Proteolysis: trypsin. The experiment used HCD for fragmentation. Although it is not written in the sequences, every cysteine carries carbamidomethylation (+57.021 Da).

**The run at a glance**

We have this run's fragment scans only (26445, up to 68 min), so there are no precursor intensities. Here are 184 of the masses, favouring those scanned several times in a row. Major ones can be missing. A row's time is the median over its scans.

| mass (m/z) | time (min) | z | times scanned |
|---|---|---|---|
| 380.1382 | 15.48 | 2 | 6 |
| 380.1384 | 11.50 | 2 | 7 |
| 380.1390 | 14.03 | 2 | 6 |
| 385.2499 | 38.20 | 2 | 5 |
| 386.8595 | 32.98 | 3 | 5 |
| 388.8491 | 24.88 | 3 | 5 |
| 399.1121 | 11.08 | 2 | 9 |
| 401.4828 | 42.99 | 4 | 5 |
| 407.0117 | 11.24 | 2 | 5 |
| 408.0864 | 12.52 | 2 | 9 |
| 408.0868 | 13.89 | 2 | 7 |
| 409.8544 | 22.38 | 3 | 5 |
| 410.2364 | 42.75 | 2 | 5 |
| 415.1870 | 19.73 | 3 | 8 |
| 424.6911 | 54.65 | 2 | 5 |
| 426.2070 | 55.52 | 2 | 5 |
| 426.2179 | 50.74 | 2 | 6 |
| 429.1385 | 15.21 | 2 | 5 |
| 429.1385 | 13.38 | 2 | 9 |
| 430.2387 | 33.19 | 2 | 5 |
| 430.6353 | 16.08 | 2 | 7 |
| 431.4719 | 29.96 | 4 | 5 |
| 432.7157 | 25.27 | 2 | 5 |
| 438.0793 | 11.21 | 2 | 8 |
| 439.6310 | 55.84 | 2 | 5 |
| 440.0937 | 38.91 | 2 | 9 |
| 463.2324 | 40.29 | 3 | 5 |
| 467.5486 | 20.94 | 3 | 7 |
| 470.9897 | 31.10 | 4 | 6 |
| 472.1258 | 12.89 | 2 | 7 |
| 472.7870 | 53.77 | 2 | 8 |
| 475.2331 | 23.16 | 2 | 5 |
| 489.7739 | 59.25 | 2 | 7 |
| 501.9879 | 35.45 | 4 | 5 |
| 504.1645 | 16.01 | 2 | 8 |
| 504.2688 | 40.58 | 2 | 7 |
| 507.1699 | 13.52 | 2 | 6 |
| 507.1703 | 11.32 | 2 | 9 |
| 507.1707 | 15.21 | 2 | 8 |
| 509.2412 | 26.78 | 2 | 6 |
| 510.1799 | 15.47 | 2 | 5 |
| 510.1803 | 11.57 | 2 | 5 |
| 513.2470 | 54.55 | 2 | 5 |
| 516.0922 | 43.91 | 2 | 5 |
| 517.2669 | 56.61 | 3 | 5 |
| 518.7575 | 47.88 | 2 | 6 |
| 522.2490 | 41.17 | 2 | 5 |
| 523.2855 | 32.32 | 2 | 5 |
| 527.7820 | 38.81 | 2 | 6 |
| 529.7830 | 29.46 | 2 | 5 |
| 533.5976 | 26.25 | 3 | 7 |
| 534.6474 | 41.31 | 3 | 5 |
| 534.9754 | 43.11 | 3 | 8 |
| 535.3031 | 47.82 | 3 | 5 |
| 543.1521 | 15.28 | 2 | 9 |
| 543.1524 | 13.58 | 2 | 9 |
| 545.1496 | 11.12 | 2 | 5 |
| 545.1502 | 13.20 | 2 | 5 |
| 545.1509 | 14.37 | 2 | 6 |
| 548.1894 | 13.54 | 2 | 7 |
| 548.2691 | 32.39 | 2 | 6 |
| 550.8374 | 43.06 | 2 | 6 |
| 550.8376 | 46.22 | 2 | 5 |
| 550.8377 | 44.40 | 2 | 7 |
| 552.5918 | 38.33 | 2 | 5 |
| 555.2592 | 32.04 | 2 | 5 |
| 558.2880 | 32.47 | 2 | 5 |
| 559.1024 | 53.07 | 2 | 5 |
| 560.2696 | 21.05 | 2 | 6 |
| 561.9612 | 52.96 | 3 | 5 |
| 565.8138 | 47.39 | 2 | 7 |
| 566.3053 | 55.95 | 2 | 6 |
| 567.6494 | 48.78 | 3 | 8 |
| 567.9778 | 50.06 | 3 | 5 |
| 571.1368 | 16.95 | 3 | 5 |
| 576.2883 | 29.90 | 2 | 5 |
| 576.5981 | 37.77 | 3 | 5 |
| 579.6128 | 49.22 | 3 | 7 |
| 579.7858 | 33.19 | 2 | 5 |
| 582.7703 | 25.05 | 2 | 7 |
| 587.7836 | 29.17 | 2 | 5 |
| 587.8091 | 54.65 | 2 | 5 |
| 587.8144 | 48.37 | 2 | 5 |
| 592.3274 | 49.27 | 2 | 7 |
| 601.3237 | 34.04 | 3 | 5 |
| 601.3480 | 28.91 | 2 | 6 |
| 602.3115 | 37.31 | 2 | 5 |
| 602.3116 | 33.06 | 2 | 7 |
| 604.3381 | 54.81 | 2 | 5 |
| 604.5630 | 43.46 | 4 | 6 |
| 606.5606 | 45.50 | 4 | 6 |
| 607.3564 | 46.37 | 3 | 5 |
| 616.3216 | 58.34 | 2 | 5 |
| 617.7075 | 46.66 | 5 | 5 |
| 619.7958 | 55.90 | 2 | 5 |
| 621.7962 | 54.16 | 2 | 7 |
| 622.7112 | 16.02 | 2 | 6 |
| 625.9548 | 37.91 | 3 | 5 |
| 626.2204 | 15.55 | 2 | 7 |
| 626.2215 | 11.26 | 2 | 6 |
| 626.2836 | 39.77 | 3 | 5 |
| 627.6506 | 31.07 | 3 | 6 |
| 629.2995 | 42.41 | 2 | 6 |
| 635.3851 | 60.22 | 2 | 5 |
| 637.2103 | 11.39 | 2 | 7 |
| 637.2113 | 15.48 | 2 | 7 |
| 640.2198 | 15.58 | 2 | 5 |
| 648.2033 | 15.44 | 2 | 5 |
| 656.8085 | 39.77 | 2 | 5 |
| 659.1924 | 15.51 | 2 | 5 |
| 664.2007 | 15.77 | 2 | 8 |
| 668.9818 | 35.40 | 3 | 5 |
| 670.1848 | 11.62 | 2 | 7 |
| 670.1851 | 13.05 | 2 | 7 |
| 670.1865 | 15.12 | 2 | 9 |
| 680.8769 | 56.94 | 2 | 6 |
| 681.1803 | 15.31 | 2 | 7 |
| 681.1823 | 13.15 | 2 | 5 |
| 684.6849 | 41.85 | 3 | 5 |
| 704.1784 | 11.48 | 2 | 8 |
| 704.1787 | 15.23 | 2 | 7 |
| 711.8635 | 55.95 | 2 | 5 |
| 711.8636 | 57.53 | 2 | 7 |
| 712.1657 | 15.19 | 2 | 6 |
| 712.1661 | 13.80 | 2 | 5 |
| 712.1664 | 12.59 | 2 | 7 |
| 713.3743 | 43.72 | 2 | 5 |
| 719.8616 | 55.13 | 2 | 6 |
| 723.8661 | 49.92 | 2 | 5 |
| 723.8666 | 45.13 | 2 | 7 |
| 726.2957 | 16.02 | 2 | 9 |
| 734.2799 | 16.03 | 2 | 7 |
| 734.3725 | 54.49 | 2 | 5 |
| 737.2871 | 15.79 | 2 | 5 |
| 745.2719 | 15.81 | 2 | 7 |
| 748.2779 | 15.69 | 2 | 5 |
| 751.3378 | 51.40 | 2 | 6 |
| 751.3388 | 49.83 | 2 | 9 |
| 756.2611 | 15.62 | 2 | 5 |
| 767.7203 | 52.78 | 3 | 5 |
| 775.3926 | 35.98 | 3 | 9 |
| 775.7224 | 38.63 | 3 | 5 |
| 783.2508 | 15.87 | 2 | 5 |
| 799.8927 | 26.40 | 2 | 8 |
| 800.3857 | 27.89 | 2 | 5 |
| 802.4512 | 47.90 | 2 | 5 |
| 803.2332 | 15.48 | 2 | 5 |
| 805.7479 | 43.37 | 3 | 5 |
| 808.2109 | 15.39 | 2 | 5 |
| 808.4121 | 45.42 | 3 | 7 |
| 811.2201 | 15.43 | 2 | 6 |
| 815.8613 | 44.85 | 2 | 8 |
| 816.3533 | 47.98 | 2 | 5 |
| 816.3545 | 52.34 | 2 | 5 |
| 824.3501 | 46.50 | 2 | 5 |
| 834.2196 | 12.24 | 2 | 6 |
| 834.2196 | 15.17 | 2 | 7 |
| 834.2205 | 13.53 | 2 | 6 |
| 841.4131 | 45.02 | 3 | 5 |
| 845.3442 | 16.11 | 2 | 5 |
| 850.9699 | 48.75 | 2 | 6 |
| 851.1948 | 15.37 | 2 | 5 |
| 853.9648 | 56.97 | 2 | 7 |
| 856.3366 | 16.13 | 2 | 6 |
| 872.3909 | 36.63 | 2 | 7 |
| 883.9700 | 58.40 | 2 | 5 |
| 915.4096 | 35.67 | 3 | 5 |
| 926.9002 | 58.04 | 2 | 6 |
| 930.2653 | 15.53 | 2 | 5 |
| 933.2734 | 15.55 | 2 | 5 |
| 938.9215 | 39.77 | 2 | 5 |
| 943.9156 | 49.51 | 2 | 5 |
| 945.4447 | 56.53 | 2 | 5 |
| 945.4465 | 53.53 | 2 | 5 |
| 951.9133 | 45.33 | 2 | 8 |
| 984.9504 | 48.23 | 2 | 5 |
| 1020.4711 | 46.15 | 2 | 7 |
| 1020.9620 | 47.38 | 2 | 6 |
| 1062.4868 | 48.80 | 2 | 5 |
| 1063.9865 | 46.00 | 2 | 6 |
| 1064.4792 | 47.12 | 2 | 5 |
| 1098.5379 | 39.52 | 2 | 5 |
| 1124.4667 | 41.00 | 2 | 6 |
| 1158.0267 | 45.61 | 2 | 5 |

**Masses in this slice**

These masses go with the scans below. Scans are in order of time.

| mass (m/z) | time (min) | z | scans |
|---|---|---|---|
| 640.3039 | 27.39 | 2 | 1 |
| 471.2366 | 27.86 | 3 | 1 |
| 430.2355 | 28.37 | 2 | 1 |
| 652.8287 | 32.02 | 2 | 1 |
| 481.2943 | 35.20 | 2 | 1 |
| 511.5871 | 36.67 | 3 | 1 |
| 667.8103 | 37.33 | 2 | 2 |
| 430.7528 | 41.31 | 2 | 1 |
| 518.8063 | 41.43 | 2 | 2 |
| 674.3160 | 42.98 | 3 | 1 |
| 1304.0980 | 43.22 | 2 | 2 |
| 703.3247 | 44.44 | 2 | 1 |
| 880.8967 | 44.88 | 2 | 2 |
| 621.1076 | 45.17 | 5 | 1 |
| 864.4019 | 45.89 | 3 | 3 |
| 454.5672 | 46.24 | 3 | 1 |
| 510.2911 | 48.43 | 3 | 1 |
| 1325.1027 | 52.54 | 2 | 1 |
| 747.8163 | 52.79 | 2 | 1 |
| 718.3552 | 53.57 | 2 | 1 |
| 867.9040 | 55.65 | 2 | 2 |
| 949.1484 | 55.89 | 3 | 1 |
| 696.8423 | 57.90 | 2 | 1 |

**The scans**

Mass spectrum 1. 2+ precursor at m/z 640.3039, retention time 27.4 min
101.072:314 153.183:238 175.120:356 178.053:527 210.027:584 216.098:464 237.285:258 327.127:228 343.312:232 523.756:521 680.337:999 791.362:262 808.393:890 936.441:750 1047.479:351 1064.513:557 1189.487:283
Fragment annotation: y1 +R = 175.120, y5 = 680.337, y6 +Q = 808.393, y8 +QQ = 1064.513, b2 +TN = 216.098, y6-NH3 = 791.362, y8-NH3 = 1047.479, y8-H2O++ = 523.756, b3-NH3 = 327.127, Imm-Q = 101.072
Assignment: TNQQQTEQFR [secure]

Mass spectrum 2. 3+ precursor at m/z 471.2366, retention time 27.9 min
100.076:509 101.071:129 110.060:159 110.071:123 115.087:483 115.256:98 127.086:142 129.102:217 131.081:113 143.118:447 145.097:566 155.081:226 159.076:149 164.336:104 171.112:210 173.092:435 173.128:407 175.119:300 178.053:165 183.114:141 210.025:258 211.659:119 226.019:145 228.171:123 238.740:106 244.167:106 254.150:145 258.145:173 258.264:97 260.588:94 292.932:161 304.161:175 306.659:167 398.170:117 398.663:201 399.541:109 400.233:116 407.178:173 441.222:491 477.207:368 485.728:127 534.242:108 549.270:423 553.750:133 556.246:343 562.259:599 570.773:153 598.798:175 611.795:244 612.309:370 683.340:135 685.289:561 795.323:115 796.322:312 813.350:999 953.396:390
Fragment annotation: y1 +R = 175.119, y2 +E = 304.161, y3 +H = 441.222, y4 +D = 556.246, y5 +E = 685.289, y9++ = 570.773, b2 +AT = 173.092, y6-H2O = 796.322, y6-H2O++ = 398.663, y7-NH3++ = 477.207, y9-NH3++ = 562.259, y10-NH3++ = 611.795, b2-H2O = 155.081, b3-H2O = 254.150, a2 = 145.097, a3 = 244.167, int(GL-CO) = 143.118, int(GL) = 171.112, int(TVG) = 258.145, Imm-H = 110.071
Assignment: ATVGLRQ(deam)EDHER [probable]

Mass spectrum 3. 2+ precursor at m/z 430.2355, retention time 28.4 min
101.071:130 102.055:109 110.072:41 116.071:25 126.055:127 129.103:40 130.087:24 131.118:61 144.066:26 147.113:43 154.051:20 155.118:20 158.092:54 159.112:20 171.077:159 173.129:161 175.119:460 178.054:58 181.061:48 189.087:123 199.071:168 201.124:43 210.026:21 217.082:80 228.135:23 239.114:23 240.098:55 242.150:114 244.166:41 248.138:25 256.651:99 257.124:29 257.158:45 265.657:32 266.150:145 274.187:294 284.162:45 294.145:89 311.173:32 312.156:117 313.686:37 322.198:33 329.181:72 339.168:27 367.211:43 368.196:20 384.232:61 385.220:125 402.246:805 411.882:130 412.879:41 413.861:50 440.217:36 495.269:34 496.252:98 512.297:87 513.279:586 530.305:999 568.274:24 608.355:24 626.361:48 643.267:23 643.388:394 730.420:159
Fragment annotation: y1 +R = 175.119, y2 +V = 274.187, y3 +Q = 402.246, y4 +Q = 530.305, y4++ = 265.657, y5 +L = 643.388, y5++ = 322.198, y6 +S = 730.420, b2 +ES = 217.082, y1-NH3 = 158.092, y2-NH3 = 257.158, y3-NH3 = 385.220, y4-H2O = 512.297, y4-NH3 = 513.279, y5-NH3 = 626.361, y5-NH3++ = 313.686, b2-H2O = 199.071, b3-H2O = 312.156, b4-H2O = 440.217, b5-H2O = 568.274, a1 = 102.055, a2 = 189.087, int(SL-CO) = 173.129, int(SL) = 201.124, int(QV) = 228.135, int(LQ) = 242.150, int(QQ) = 257.124, int(SLQ-H2O) = 311.173, int(SLQ) = 329.181, Imm-Q = 101.071
Assignment: ESLQQVR [secure]

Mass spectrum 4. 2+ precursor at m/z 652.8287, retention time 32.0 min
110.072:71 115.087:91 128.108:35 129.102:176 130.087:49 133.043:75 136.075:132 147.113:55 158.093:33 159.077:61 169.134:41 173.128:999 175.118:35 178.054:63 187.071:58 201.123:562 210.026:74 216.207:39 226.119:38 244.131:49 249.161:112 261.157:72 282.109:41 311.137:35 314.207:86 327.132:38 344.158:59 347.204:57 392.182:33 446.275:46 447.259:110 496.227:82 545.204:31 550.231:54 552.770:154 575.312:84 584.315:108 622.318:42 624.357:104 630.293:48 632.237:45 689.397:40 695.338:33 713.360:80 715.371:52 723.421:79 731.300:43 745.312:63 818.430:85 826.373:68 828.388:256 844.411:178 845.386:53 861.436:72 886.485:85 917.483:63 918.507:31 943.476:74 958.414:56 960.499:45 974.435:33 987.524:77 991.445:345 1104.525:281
Fragment annotation: y1 +K = 147.113, y2 +N = 261.157, y4 +SV = 447.259, y5 +H = 584.315, y6 +E = 713.360, y7 +D = 828.388, y8 +Y = 991.445, y8++ = 496.227, y9 +L = 1104.525, y9++ = 552.770, b2 +SI = 201.123, b3 +L = 314.207, y1-H2O = 129.102, y1-NH3 = 130.087, y2-NH3 = 244.131, y6-H2O = 695.338, y8-NH3 = 974.435, a2 = 173.128, int(LYD) = 392.182, Imm-H = 110.072, Imm-Y = 136.075
Assignment: SILYDEHSVNK [secure]

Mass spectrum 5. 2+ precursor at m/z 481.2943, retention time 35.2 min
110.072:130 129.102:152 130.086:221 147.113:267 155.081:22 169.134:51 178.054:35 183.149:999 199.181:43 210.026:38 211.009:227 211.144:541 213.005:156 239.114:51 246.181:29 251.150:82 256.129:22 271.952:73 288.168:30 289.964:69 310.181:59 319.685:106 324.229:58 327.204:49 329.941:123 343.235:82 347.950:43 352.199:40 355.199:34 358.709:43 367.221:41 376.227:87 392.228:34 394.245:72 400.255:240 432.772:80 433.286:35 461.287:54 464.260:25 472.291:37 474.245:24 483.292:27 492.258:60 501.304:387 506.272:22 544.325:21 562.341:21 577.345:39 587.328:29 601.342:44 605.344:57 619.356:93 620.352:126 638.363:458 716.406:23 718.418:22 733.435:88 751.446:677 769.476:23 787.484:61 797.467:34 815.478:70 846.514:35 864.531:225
Fragment annotation: y1 +K = 147.113, y2 +V = 246.181, y3 +P = 343.235, y4 +G = 400.255, y5 +T = 501.304, y6 +H = 638.363, y6++ = 319.685, y7 +I = 751.446, y7++ = 376.227, y8 +I = 864.531, y8++ = 432.772, b2 +PI = 211.144, b3 +I = 324.229, b4 +H = 461.287, b5 +T = 562.341, b6 +G = 619.356, b6++ = 310.181, b7 +P = 716.406, b7++ = 358.709, b8 +V = 815.478, y1-H2O = 129.102, y1-NH3 = 130.086, y5-H2O = 483.292, y6-H2O = 620.352, y7-H2O = 733.435, y7-H2O++ = 367.221, y8-H2O = 846.514, b5-H2O = 544.325, b6-H2O = 601.342, b8-H2O = 797.467, a2 = 183.149, a8 = 787.484, p-H2O++ = 472.291, int(GP) = 155.081, int(HT) = 239.114, int(IH) = 251.150, int(TGP) = 256.129, int(IHT) = 352.199, int(TGPV) = 355.199, Imm-H = 110.072
Assignment: PIIHTGPVK [secure]

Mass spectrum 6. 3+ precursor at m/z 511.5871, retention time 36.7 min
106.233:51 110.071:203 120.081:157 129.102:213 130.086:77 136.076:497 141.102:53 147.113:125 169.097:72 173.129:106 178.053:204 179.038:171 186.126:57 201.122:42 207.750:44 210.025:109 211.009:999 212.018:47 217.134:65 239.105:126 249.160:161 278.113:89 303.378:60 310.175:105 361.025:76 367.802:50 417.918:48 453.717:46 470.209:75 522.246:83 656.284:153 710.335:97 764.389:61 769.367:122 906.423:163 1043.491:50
Fragment annotation: y1 +K = 147.113, y2 +Y = 310.175, y3 +C = 470.209, y4 +W = 656.284, y5 +I = 769.367, y6 +H = 906.423, y6++ = 453.717, y7 +H = 1043.491, y7++ = 522.246, y10++ +YNV = 710.335, b6 = 764.389, y1-H2O = 129.102, y1-NH3 = 130.086, a2 = 249.160, int(YN) = 278.113, Imm-H = 110.071, Imm-Y = 136.076
Assignment: LYNVHHIWCYK [secure]

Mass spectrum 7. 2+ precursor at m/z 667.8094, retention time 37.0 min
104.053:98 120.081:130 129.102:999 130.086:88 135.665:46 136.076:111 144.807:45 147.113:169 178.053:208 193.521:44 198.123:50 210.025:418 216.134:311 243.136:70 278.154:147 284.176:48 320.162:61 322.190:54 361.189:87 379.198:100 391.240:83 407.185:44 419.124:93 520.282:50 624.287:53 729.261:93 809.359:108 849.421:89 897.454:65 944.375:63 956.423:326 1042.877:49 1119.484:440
Fragment annotation: y1 +K = 147.113, y2 +M = 278.154, y3 +I = 391.240, y4 +E = 520.282, y6 +CE = 809.359, y7 +F = 956.423, y8 +Y = 1119.484, b2 +SK = 216.134, b3 +Y = 379.198, b7 = 944.375, y1-H2O = 129.102, y1-NH3 = 130.086, b2-H2O = 198.123, b3-H2O = 361.189, int(EI) = 243.136, int(CEE) = 419.124, Imm-M = 104.053, Imm-F = 120.081, Imm-Y = 136.076
Assignment: SKYFCEEIMK [secure]

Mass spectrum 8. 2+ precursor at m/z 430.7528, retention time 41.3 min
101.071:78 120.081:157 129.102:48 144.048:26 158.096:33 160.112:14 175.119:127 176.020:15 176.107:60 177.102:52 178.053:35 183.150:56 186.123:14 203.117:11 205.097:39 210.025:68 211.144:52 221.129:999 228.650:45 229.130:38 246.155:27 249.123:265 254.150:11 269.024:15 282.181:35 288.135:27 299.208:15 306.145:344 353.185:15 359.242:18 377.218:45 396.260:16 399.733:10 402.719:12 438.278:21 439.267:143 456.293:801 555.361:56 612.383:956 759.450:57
Fragment annotation: y1 +R = 175.119, y2 +A = 246.155, y3 +I = 359.242, y4 +P = 456.293, y4++ = 228.650, y5 +V = 555.361, y6 +G = 612.383, y7 +F = 759.450, b2 +TF = 249.123, b3 +G = 306.145, y2-NH3 = 229.130, y4-NH3 = 439.267, b3-H2O = 288.135, a2 = 221.129, int(FG-CO) = 177.102, int(PI-CO) = 183.150, int(FG) = 205.097, int(PI) = 211.144, int(GVP) = 254.150, int(PIA) = 282.181, Imm-F = 120.081
Assignment: TFGVPIAR [secure]

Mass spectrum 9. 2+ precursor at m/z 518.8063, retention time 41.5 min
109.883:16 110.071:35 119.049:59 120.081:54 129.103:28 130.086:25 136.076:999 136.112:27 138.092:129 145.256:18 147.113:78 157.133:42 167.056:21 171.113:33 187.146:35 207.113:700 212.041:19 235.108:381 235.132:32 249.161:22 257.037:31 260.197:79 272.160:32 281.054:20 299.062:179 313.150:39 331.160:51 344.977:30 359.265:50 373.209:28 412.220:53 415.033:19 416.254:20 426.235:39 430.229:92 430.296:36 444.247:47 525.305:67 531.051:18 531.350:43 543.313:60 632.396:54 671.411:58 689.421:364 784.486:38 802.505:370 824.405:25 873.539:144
Fragment annotation: y1 +K = 147.113, y2 +L = 260.197, y3 +V = 359.265, y5 +TA = 531.350, y6 +T = 632.396, y7 +G = 689.421, y8 +L = 802.505, y9 +A = 873.539, b2 +YA = 235.108, y1-H2O = 129.103, y1-NH3 = 130.086, y7-H2O = 671.411, y8-H2O = 784.486, a2 = 207.113, int(LG) = 171.113, int(LGT) = 272.160, int(GTTA) = 331.160, int(LGTT) = 373.209, Imm-Y = 136.076
Assignment: YALGTTAVLK [secure]

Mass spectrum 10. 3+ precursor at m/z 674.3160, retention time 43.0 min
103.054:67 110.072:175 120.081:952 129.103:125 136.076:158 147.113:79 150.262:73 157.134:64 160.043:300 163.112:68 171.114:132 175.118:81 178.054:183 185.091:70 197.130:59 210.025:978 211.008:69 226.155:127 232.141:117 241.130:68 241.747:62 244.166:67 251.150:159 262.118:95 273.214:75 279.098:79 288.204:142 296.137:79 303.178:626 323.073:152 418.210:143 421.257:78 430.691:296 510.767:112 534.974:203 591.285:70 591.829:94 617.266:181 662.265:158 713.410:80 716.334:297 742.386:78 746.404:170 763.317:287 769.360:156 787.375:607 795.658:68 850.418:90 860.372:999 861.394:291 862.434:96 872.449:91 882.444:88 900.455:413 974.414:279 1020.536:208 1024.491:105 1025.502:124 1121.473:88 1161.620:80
Fragment annotation: y1 +R = 175.118, y2 +Q = 303.178, y3 +D = 418.210, y5 +ED = 662.265, y6 +T = 763.317, y7 +P = 860.372, y7++ = 430.691, y8 +N = 974.414, y9 +F = 1121.473, b3 +TGH = 296.137, b6 +TGY = 617.266, b7 +V = 716.334, b8 +A = 787.375, b9 +L = 900.455, b8-H2O = 769.360, b9-H2O = 882.444, int(VA) = 171.114, int(FN) = 262.118, Imm-H = 110.072, Imm-F = 120.081, Imm-Y = 136.076
Assignment: TGHTGYVALFNPTEDDQR [secure]

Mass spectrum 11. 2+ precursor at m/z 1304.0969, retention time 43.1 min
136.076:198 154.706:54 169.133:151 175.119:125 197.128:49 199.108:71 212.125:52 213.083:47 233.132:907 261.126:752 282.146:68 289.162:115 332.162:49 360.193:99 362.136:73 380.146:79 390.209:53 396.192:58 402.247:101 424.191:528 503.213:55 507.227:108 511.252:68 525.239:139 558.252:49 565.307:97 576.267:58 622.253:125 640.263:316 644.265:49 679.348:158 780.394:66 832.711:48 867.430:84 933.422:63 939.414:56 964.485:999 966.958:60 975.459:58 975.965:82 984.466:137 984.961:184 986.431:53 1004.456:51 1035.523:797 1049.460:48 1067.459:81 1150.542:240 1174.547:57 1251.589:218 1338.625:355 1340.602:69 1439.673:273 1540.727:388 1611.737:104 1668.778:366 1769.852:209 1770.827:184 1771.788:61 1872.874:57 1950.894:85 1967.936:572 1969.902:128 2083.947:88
Fragment annotation: y1 +R = 175.119, y2 +N = 289.162, y3 +L = 402.247, y4 +Y = 565.307, y5 +N = 679.348, y6 +T = 780.394, y7 +S = 867.430, y8 +P = 964.485, y9 +A = 1035.523, y10 +D = 1150.542, y11 +T = 1251.589, y12 +S = 1338.625, y13 +T = 1439.673, y14 +T = 1540.727, y15 +A = 1611.737, y16 +G = 1668.778, y17 +T = 1769.852, y19 +PT = 1967.936, y19++ = 984.466, b2 +M(ox)I = 261.126, b3 +Y = 424.191, b4 +T = 525.239, b5 +D = 640.263, b8 +PTT = 939.414, b10 +GA = 1067.459, y19-NH3 = 1950.894, y19-H2O++ = 975.459, y19-NH3++ = 975.965, b2-CH4SO = 197.128, b3-CH4SO = 360.193, b4-H2O = 507.227, b5-CH4SO = 576.267, b5-H2O = 622.253, b10-H2O = 1049.460, a2 = 233.132, a3 = 396.192, int(PT) = 199.108, int(YTD-H2O) = 362.136, int(YTD) = 380.146, Imm-Y = 136.076, y19++ isotope = 984.961
Assignment: M(ox)IYTDPTTGATTSTDAPSTNYLNR [secure]

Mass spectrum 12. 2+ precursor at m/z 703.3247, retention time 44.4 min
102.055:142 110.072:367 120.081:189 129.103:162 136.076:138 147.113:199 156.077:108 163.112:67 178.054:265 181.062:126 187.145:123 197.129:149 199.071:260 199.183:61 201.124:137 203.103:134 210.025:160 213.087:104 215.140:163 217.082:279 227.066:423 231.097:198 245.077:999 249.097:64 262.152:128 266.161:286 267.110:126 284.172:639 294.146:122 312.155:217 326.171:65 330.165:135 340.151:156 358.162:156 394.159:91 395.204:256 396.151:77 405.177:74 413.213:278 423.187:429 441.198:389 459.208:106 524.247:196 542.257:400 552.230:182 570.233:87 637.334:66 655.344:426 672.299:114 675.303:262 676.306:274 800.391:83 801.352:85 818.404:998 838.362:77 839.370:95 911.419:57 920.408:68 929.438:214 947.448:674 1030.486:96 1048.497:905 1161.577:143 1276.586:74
Fragment annotation: y1 +K = 147.113, y2 +H = 284.172, y3 +E = 413.213, y4 +E = 542.257, y5 +L = 655.344, y6 +Y = 818.404, y7 +E = 947.448, y8 +T = 1048.497, y9 +L = 1161.577, b2 +ED = 245.077, b3 +L = 358.162, b4 +T = 459.208, y1-H2O = 129.103, y2-H2O = 266.161, y3-H2O = 395.204, y4-H2O = 524.247, y5-H2O = 637.334, y6-H2O = 800.391, y7-H2O = 929.438, y8-H2O = 1030.486, b2-H2O = 227.066, b3-H2O = 340.151, b4-H2O = 441.198, a1 = 102.055, a2 = 217.082, a3 = 330.165, int(LT-CO) = 187.145, int(LT-H2O) = 197.129, int(TE-CO) = 203.103, int(TE-H2O) = 213.087, int(LT) = 215.140, int(TE) = 231.097, int(EH-H2O) = 249.097, int(EH) = 267.110, int(TEY) = 394.159, int(EEH) = 396.151, Imm-H = 110.072, Imm-Y = 136.076
Assignment: EDLTEYLEEHK [secure]

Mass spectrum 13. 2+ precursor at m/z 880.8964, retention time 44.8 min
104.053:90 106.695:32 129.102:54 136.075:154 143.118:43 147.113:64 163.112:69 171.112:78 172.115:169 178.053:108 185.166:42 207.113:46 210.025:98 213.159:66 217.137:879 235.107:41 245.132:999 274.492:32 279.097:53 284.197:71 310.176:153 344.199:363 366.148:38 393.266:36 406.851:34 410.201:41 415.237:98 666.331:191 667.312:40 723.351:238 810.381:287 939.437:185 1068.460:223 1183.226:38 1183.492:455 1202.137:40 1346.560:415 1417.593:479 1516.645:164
Fragment annotation: y1 +K = 147.113, y2 +Y = 310.176, y5 +PCV = 666.331, y6 +G = 723.351, y7 +S = 810.381, y9 +EE = 1068.460, y10 +D = 1183.492, y1-H2O = 129.102, int(LVA) = 284.197, Imm-M = 104.053, Imm-Y = 136.075
Assignment: M(ox)LVAFDEESGPCVYK [probable]

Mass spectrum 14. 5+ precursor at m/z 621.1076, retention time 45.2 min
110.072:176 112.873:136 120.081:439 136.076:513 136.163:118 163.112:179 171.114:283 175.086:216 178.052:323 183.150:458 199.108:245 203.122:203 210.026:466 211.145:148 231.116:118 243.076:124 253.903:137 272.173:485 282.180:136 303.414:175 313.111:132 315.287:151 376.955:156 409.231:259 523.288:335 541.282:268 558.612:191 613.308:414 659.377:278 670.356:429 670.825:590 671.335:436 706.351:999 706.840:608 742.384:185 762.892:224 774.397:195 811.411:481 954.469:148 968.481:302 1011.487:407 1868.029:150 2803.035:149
Fragment annotation: nothing assigned
Assignment: unassigned

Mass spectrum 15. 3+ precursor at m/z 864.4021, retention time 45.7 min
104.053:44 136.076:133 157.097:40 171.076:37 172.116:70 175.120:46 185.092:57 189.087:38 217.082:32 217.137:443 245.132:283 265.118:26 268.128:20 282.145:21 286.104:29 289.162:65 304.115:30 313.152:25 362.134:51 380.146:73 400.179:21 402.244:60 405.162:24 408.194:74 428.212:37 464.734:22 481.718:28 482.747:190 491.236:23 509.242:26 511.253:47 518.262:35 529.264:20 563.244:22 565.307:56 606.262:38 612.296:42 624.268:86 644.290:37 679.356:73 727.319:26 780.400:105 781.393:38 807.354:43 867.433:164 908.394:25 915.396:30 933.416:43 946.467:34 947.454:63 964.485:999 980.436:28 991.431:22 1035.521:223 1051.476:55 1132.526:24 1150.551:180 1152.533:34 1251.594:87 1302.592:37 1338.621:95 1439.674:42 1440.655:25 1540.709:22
Compared with scan 11, this peptide measures about 15.99 Da lighter. The peaks in common include that scan's y7, y8, y9, y10, y11, y12, y13 and y14. Shifted by that mass: scan 11's b2 to 245.132, b3 to 408.194, b4 to 509.242, b5 to 624.268, b10 to 1051.476.
Fragment annotation: y1 +R = 175.120, y2 +N = 289.162, y3 +L = 402.244, y4 +Y = 565.307, y5 +N = 679.356, y6 +T = 780.400, y7 +S = 867.433, y8 +P = 964.485, y8++ = 482.747, y9 +A = 1035.521, y9++ = 518.262, y10 +D = 1150.551, y11 +T = 1251.594, y12 +S = 1338.621, y13 +T = 1439.674, y14 +T = 1540.709, b2 +MI = 245.132, b3 +Y = 408.194, b4 +T = 509.242, b5 +D = 624.268, b9 = 980.436, b10 +A = 1051.476, b11 +T = 1152.533, y8-H2O = 946.467, y8-NH3 = 947.454, y10-H2O = 1132.526, b4-H2O = 491.236, b5-H2O = 606.262, a2 = 217.137, int(PS-CO) = 157.097, int(TS-H2O) = 171.076, int(PS) = 185.092, int(TS) = 189.087, int(TD) = 217.082, int(YT) = 265.118, int(STD-H2O) = 286.104, int(STD) = 304.115, int(YTD-H2O) = 362.134, int(YTD) = 380.146, int(PSTN) = 400.179, int(TSTD) = 405.162, int(PTTGA) = 428.212, int(PTTGAT) = 529.264, int(PSTNY) = 563.244, Imm-M = 104.053, Imm-Y = 136.076
Assignment: MIYTDPTTGATTSTDAPSTNYLNR [secure]

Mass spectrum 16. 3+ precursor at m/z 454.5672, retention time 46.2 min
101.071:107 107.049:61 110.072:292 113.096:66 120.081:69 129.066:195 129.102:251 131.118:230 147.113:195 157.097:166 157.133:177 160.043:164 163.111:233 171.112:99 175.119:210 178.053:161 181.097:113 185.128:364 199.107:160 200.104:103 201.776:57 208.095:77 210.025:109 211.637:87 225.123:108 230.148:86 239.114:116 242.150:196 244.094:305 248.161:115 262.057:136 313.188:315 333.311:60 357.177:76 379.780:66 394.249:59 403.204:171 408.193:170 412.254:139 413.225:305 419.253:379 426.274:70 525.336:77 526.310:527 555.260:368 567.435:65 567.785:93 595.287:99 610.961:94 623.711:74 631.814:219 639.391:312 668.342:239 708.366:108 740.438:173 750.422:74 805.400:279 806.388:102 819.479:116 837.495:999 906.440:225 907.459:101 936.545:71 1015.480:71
Fragment annotation: y1 +K = 147.113, y2 +T = 248.161, y3 +C = 408.193, y4 +F = 555.260, y5 +I = 668.342, y6 +H = 805.400, y6++ = 403.204, y7 +T = 906.440, y9++ +DL = 567.785, y11++ +GA = 631.814, b2 +VG = 157.097, y2-H2O = 230.148, a2 = 129.102, int(GAD) = 244.094, int(GADL) = 357.177, Imm-H = 110.072, Imm-F = 120.081
Assignment: VGADLTHIFCTK [secure]
Likely interfering peptide: IQALVPTILTHR, 3+, precursor 454.61. Ions: y1 = 175.119, b2 = 242.150, b3 = 313.188, y3 = 413.225, b5 = 525.336, y4 = 526.310, y5 = 639.391, y6 = 740.438, y7 = 837.495

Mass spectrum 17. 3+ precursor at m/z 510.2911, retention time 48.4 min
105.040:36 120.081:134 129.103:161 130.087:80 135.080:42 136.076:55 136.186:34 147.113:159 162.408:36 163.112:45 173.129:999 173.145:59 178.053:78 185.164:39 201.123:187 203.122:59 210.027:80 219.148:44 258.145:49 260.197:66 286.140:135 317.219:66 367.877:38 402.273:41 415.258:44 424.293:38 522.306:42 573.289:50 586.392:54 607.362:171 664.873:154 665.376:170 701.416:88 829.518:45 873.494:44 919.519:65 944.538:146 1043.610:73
Fragment annotation: y1 +K = 147.113, y2 +L = 260.197, y4 +AA = 402.273, y6 +AI = 586.392, y7 +D = 701.416, y8 +K = 829.518, y8++ = 415.258, y9 +D = 944.538, y10 +V = 1043.610, y10++ = 522.306, y12++ +GL = 607.362, y13++ +D = 664.873, b2 +SL = 201.123, y1-H2O = 129.103, y1-NH3 = 130.087, a2 = 173.129, int(LDG) = 286.140, y13++ isotope = 665.376
Assignment: SLDGLVDKDAIAALK [secure]

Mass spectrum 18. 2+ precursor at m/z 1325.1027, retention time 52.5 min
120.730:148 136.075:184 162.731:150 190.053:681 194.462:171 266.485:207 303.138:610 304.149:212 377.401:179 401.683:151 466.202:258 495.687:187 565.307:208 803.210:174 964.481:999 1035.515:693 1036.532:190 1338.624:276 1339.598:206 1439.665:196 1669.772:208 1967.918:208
Against scan 11, the neutral mass is about 42.01 Da heavier. Shared peaks include that scan's y4, y8, y9, y12, y13 and y19. Shifted by that mass: scan 11's b2 to 303.138, b3 to 466.202.
Fragment annotation: y4 = 565.307, y8 = 964.481, y9 +A = 1035.515, y12 +STD = 1338.624, y13 +T = 1439.665, y19 = 1967.918, b1 +(ac)-M(ox) = 190.053, b2 +I = 303.138, b3 +Y = 466.202, Imm-Y = 136.075
Assignment: (ac)-M(ox)IYTDPTTGATTSTDAPSTNYLNR [probable]

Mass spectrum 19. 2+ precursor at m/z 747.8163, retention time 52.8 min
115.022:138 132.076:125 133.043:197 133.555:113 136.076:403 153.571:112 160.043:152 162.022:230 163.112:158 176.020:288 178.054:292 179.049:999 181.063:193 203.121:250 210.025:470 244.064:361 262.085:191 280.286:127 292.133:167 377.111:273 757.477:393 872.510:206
Fragment annotation: nothing assigned
Assignment: no reliable match

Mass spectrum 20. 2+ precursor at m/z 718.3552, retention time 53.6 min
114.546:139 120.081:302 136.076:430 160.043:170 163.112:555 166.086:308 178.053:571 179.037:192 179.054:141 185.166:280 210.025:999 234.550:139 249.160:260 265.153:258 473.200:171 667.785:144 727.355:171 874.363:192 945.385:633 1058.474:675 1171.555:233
Fragment annotation: y1 +F = 166.086, y2 +V = 265.153, b7 = 874.363, b8 +A = 945.385, b8++ = 473.200, b9 +I = 1058.474, b10 +I = 1171.555, a2 = 249.160, Imm-F = 120.081, Imm-Y = 136.076
Assignment: YLANCHDAIIVF [probable]

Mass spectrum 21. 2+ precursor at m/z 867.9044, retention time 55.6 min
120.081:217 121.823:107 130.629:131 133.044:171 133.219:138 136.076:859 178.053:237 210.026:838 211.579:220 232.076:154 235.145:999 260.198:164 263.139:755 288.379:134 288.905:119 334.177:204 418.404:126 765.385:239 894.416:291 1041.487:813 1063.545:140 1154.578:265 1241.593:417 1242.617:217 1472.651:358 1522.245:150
Fragment annotation: y2 +LK = 260.198, y6 = 765.385, y7 +E = 894.416, y8 +F = 1041.487, y9 +I = 1154.578, y10 +S = 1241.593, y12 +AC = 1472.651, b2 +VY = 263.139, b3 +A = 334.177, a2 = 235.145, int(AC) = 232.076, Imm-F = 120.081, Imm-C(cam) = 133.044, Imm-Y = 136.076
Assignment: VYACSIFENEDFLK [secure]

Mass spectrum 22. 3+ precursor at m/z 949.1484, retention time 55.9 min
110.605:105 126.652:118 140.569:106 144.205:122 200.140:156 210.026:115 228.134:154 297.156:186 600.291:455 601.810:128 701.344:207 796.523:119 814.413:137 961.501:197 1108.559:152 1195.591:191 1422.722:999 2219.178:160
Fragment annotation: y9 = 1108.559, y16++ = 961.501, b12 = 1422.722, y2-H2O = 200.140
Assignment: IAEYDALFIRETTNVADHTYRFAK at M+1 [uncertain]

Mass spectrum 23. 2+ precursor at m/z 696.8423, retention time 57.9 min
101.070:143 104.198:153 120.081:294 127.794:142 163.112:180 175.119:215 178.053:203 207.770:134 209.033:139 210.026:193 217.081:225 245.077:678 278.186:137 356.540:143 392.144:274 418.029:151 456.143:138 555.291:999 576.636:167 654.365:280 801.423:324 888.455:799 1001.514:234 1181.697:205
Fragment annotation: y1 +R = 175.119, y5 = 555.291, y7 +FV = 801.423, y8 +S = 888.455, b2 +DE = 245.077, b3 +F = 392.144, a2 = 217.081, Imm-F = 120.081
Assignment: DEFLSFVPAPDR [secure]

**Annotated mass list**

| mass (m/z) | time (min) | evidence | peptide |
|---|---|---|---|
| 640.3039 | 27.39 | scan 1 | TNQQQTEQFR |
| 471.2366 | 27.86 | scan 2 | ATVGLRQ(deam)EDHER |
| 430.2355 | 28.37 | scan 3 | ESLQQVR |
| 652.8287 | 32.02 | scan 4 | SILYDEHSVNK |
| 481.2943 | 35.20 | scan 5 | PIIHTGPVK |
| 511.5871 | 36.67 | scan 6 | LYNVHHIWCYK |
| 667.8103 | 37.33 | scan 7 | SKYFCEEIMK |
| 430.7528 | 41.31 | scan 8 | TFGVPIAR |
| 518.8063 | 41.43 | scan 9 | YALGTTAVLK |
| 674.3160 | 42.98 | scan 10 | TGHTGYVALFNPTEDDQR |
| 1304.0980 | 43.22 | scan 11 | M(ox)IYTDPTTGATTSTDAPSTNYLNR |
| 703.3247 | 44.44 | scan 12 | EDLTEYLEEHK |
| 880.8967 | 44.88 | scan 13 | M(ox)LVAFDEESGPCVYK |
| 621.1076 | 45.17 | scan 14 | no label |
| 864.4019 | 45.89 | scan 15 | MIYTDPTTGATTSTDAPSTNYLNR |
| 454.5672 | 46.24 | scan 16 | VGADLTHIFCTK |
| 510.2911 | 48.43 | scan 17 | SLDGLVDKDAIAALK |
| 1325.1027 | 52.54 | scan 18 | (ac)-M(ox)IYTDPTTGATTSTDAPSTNYLNR |
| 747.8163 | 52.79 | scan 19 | no label |
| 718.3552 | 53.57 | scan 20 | YLANCHDAIIVF |
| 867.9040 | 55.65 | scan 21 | VYACSIFENEDFLK |
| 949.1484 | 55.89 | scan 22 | IAEYDALFIRETTNVADHTYRFAK at M+1 (uncertain) |
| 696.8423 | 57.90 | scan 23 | DEFLSFVPAPDR |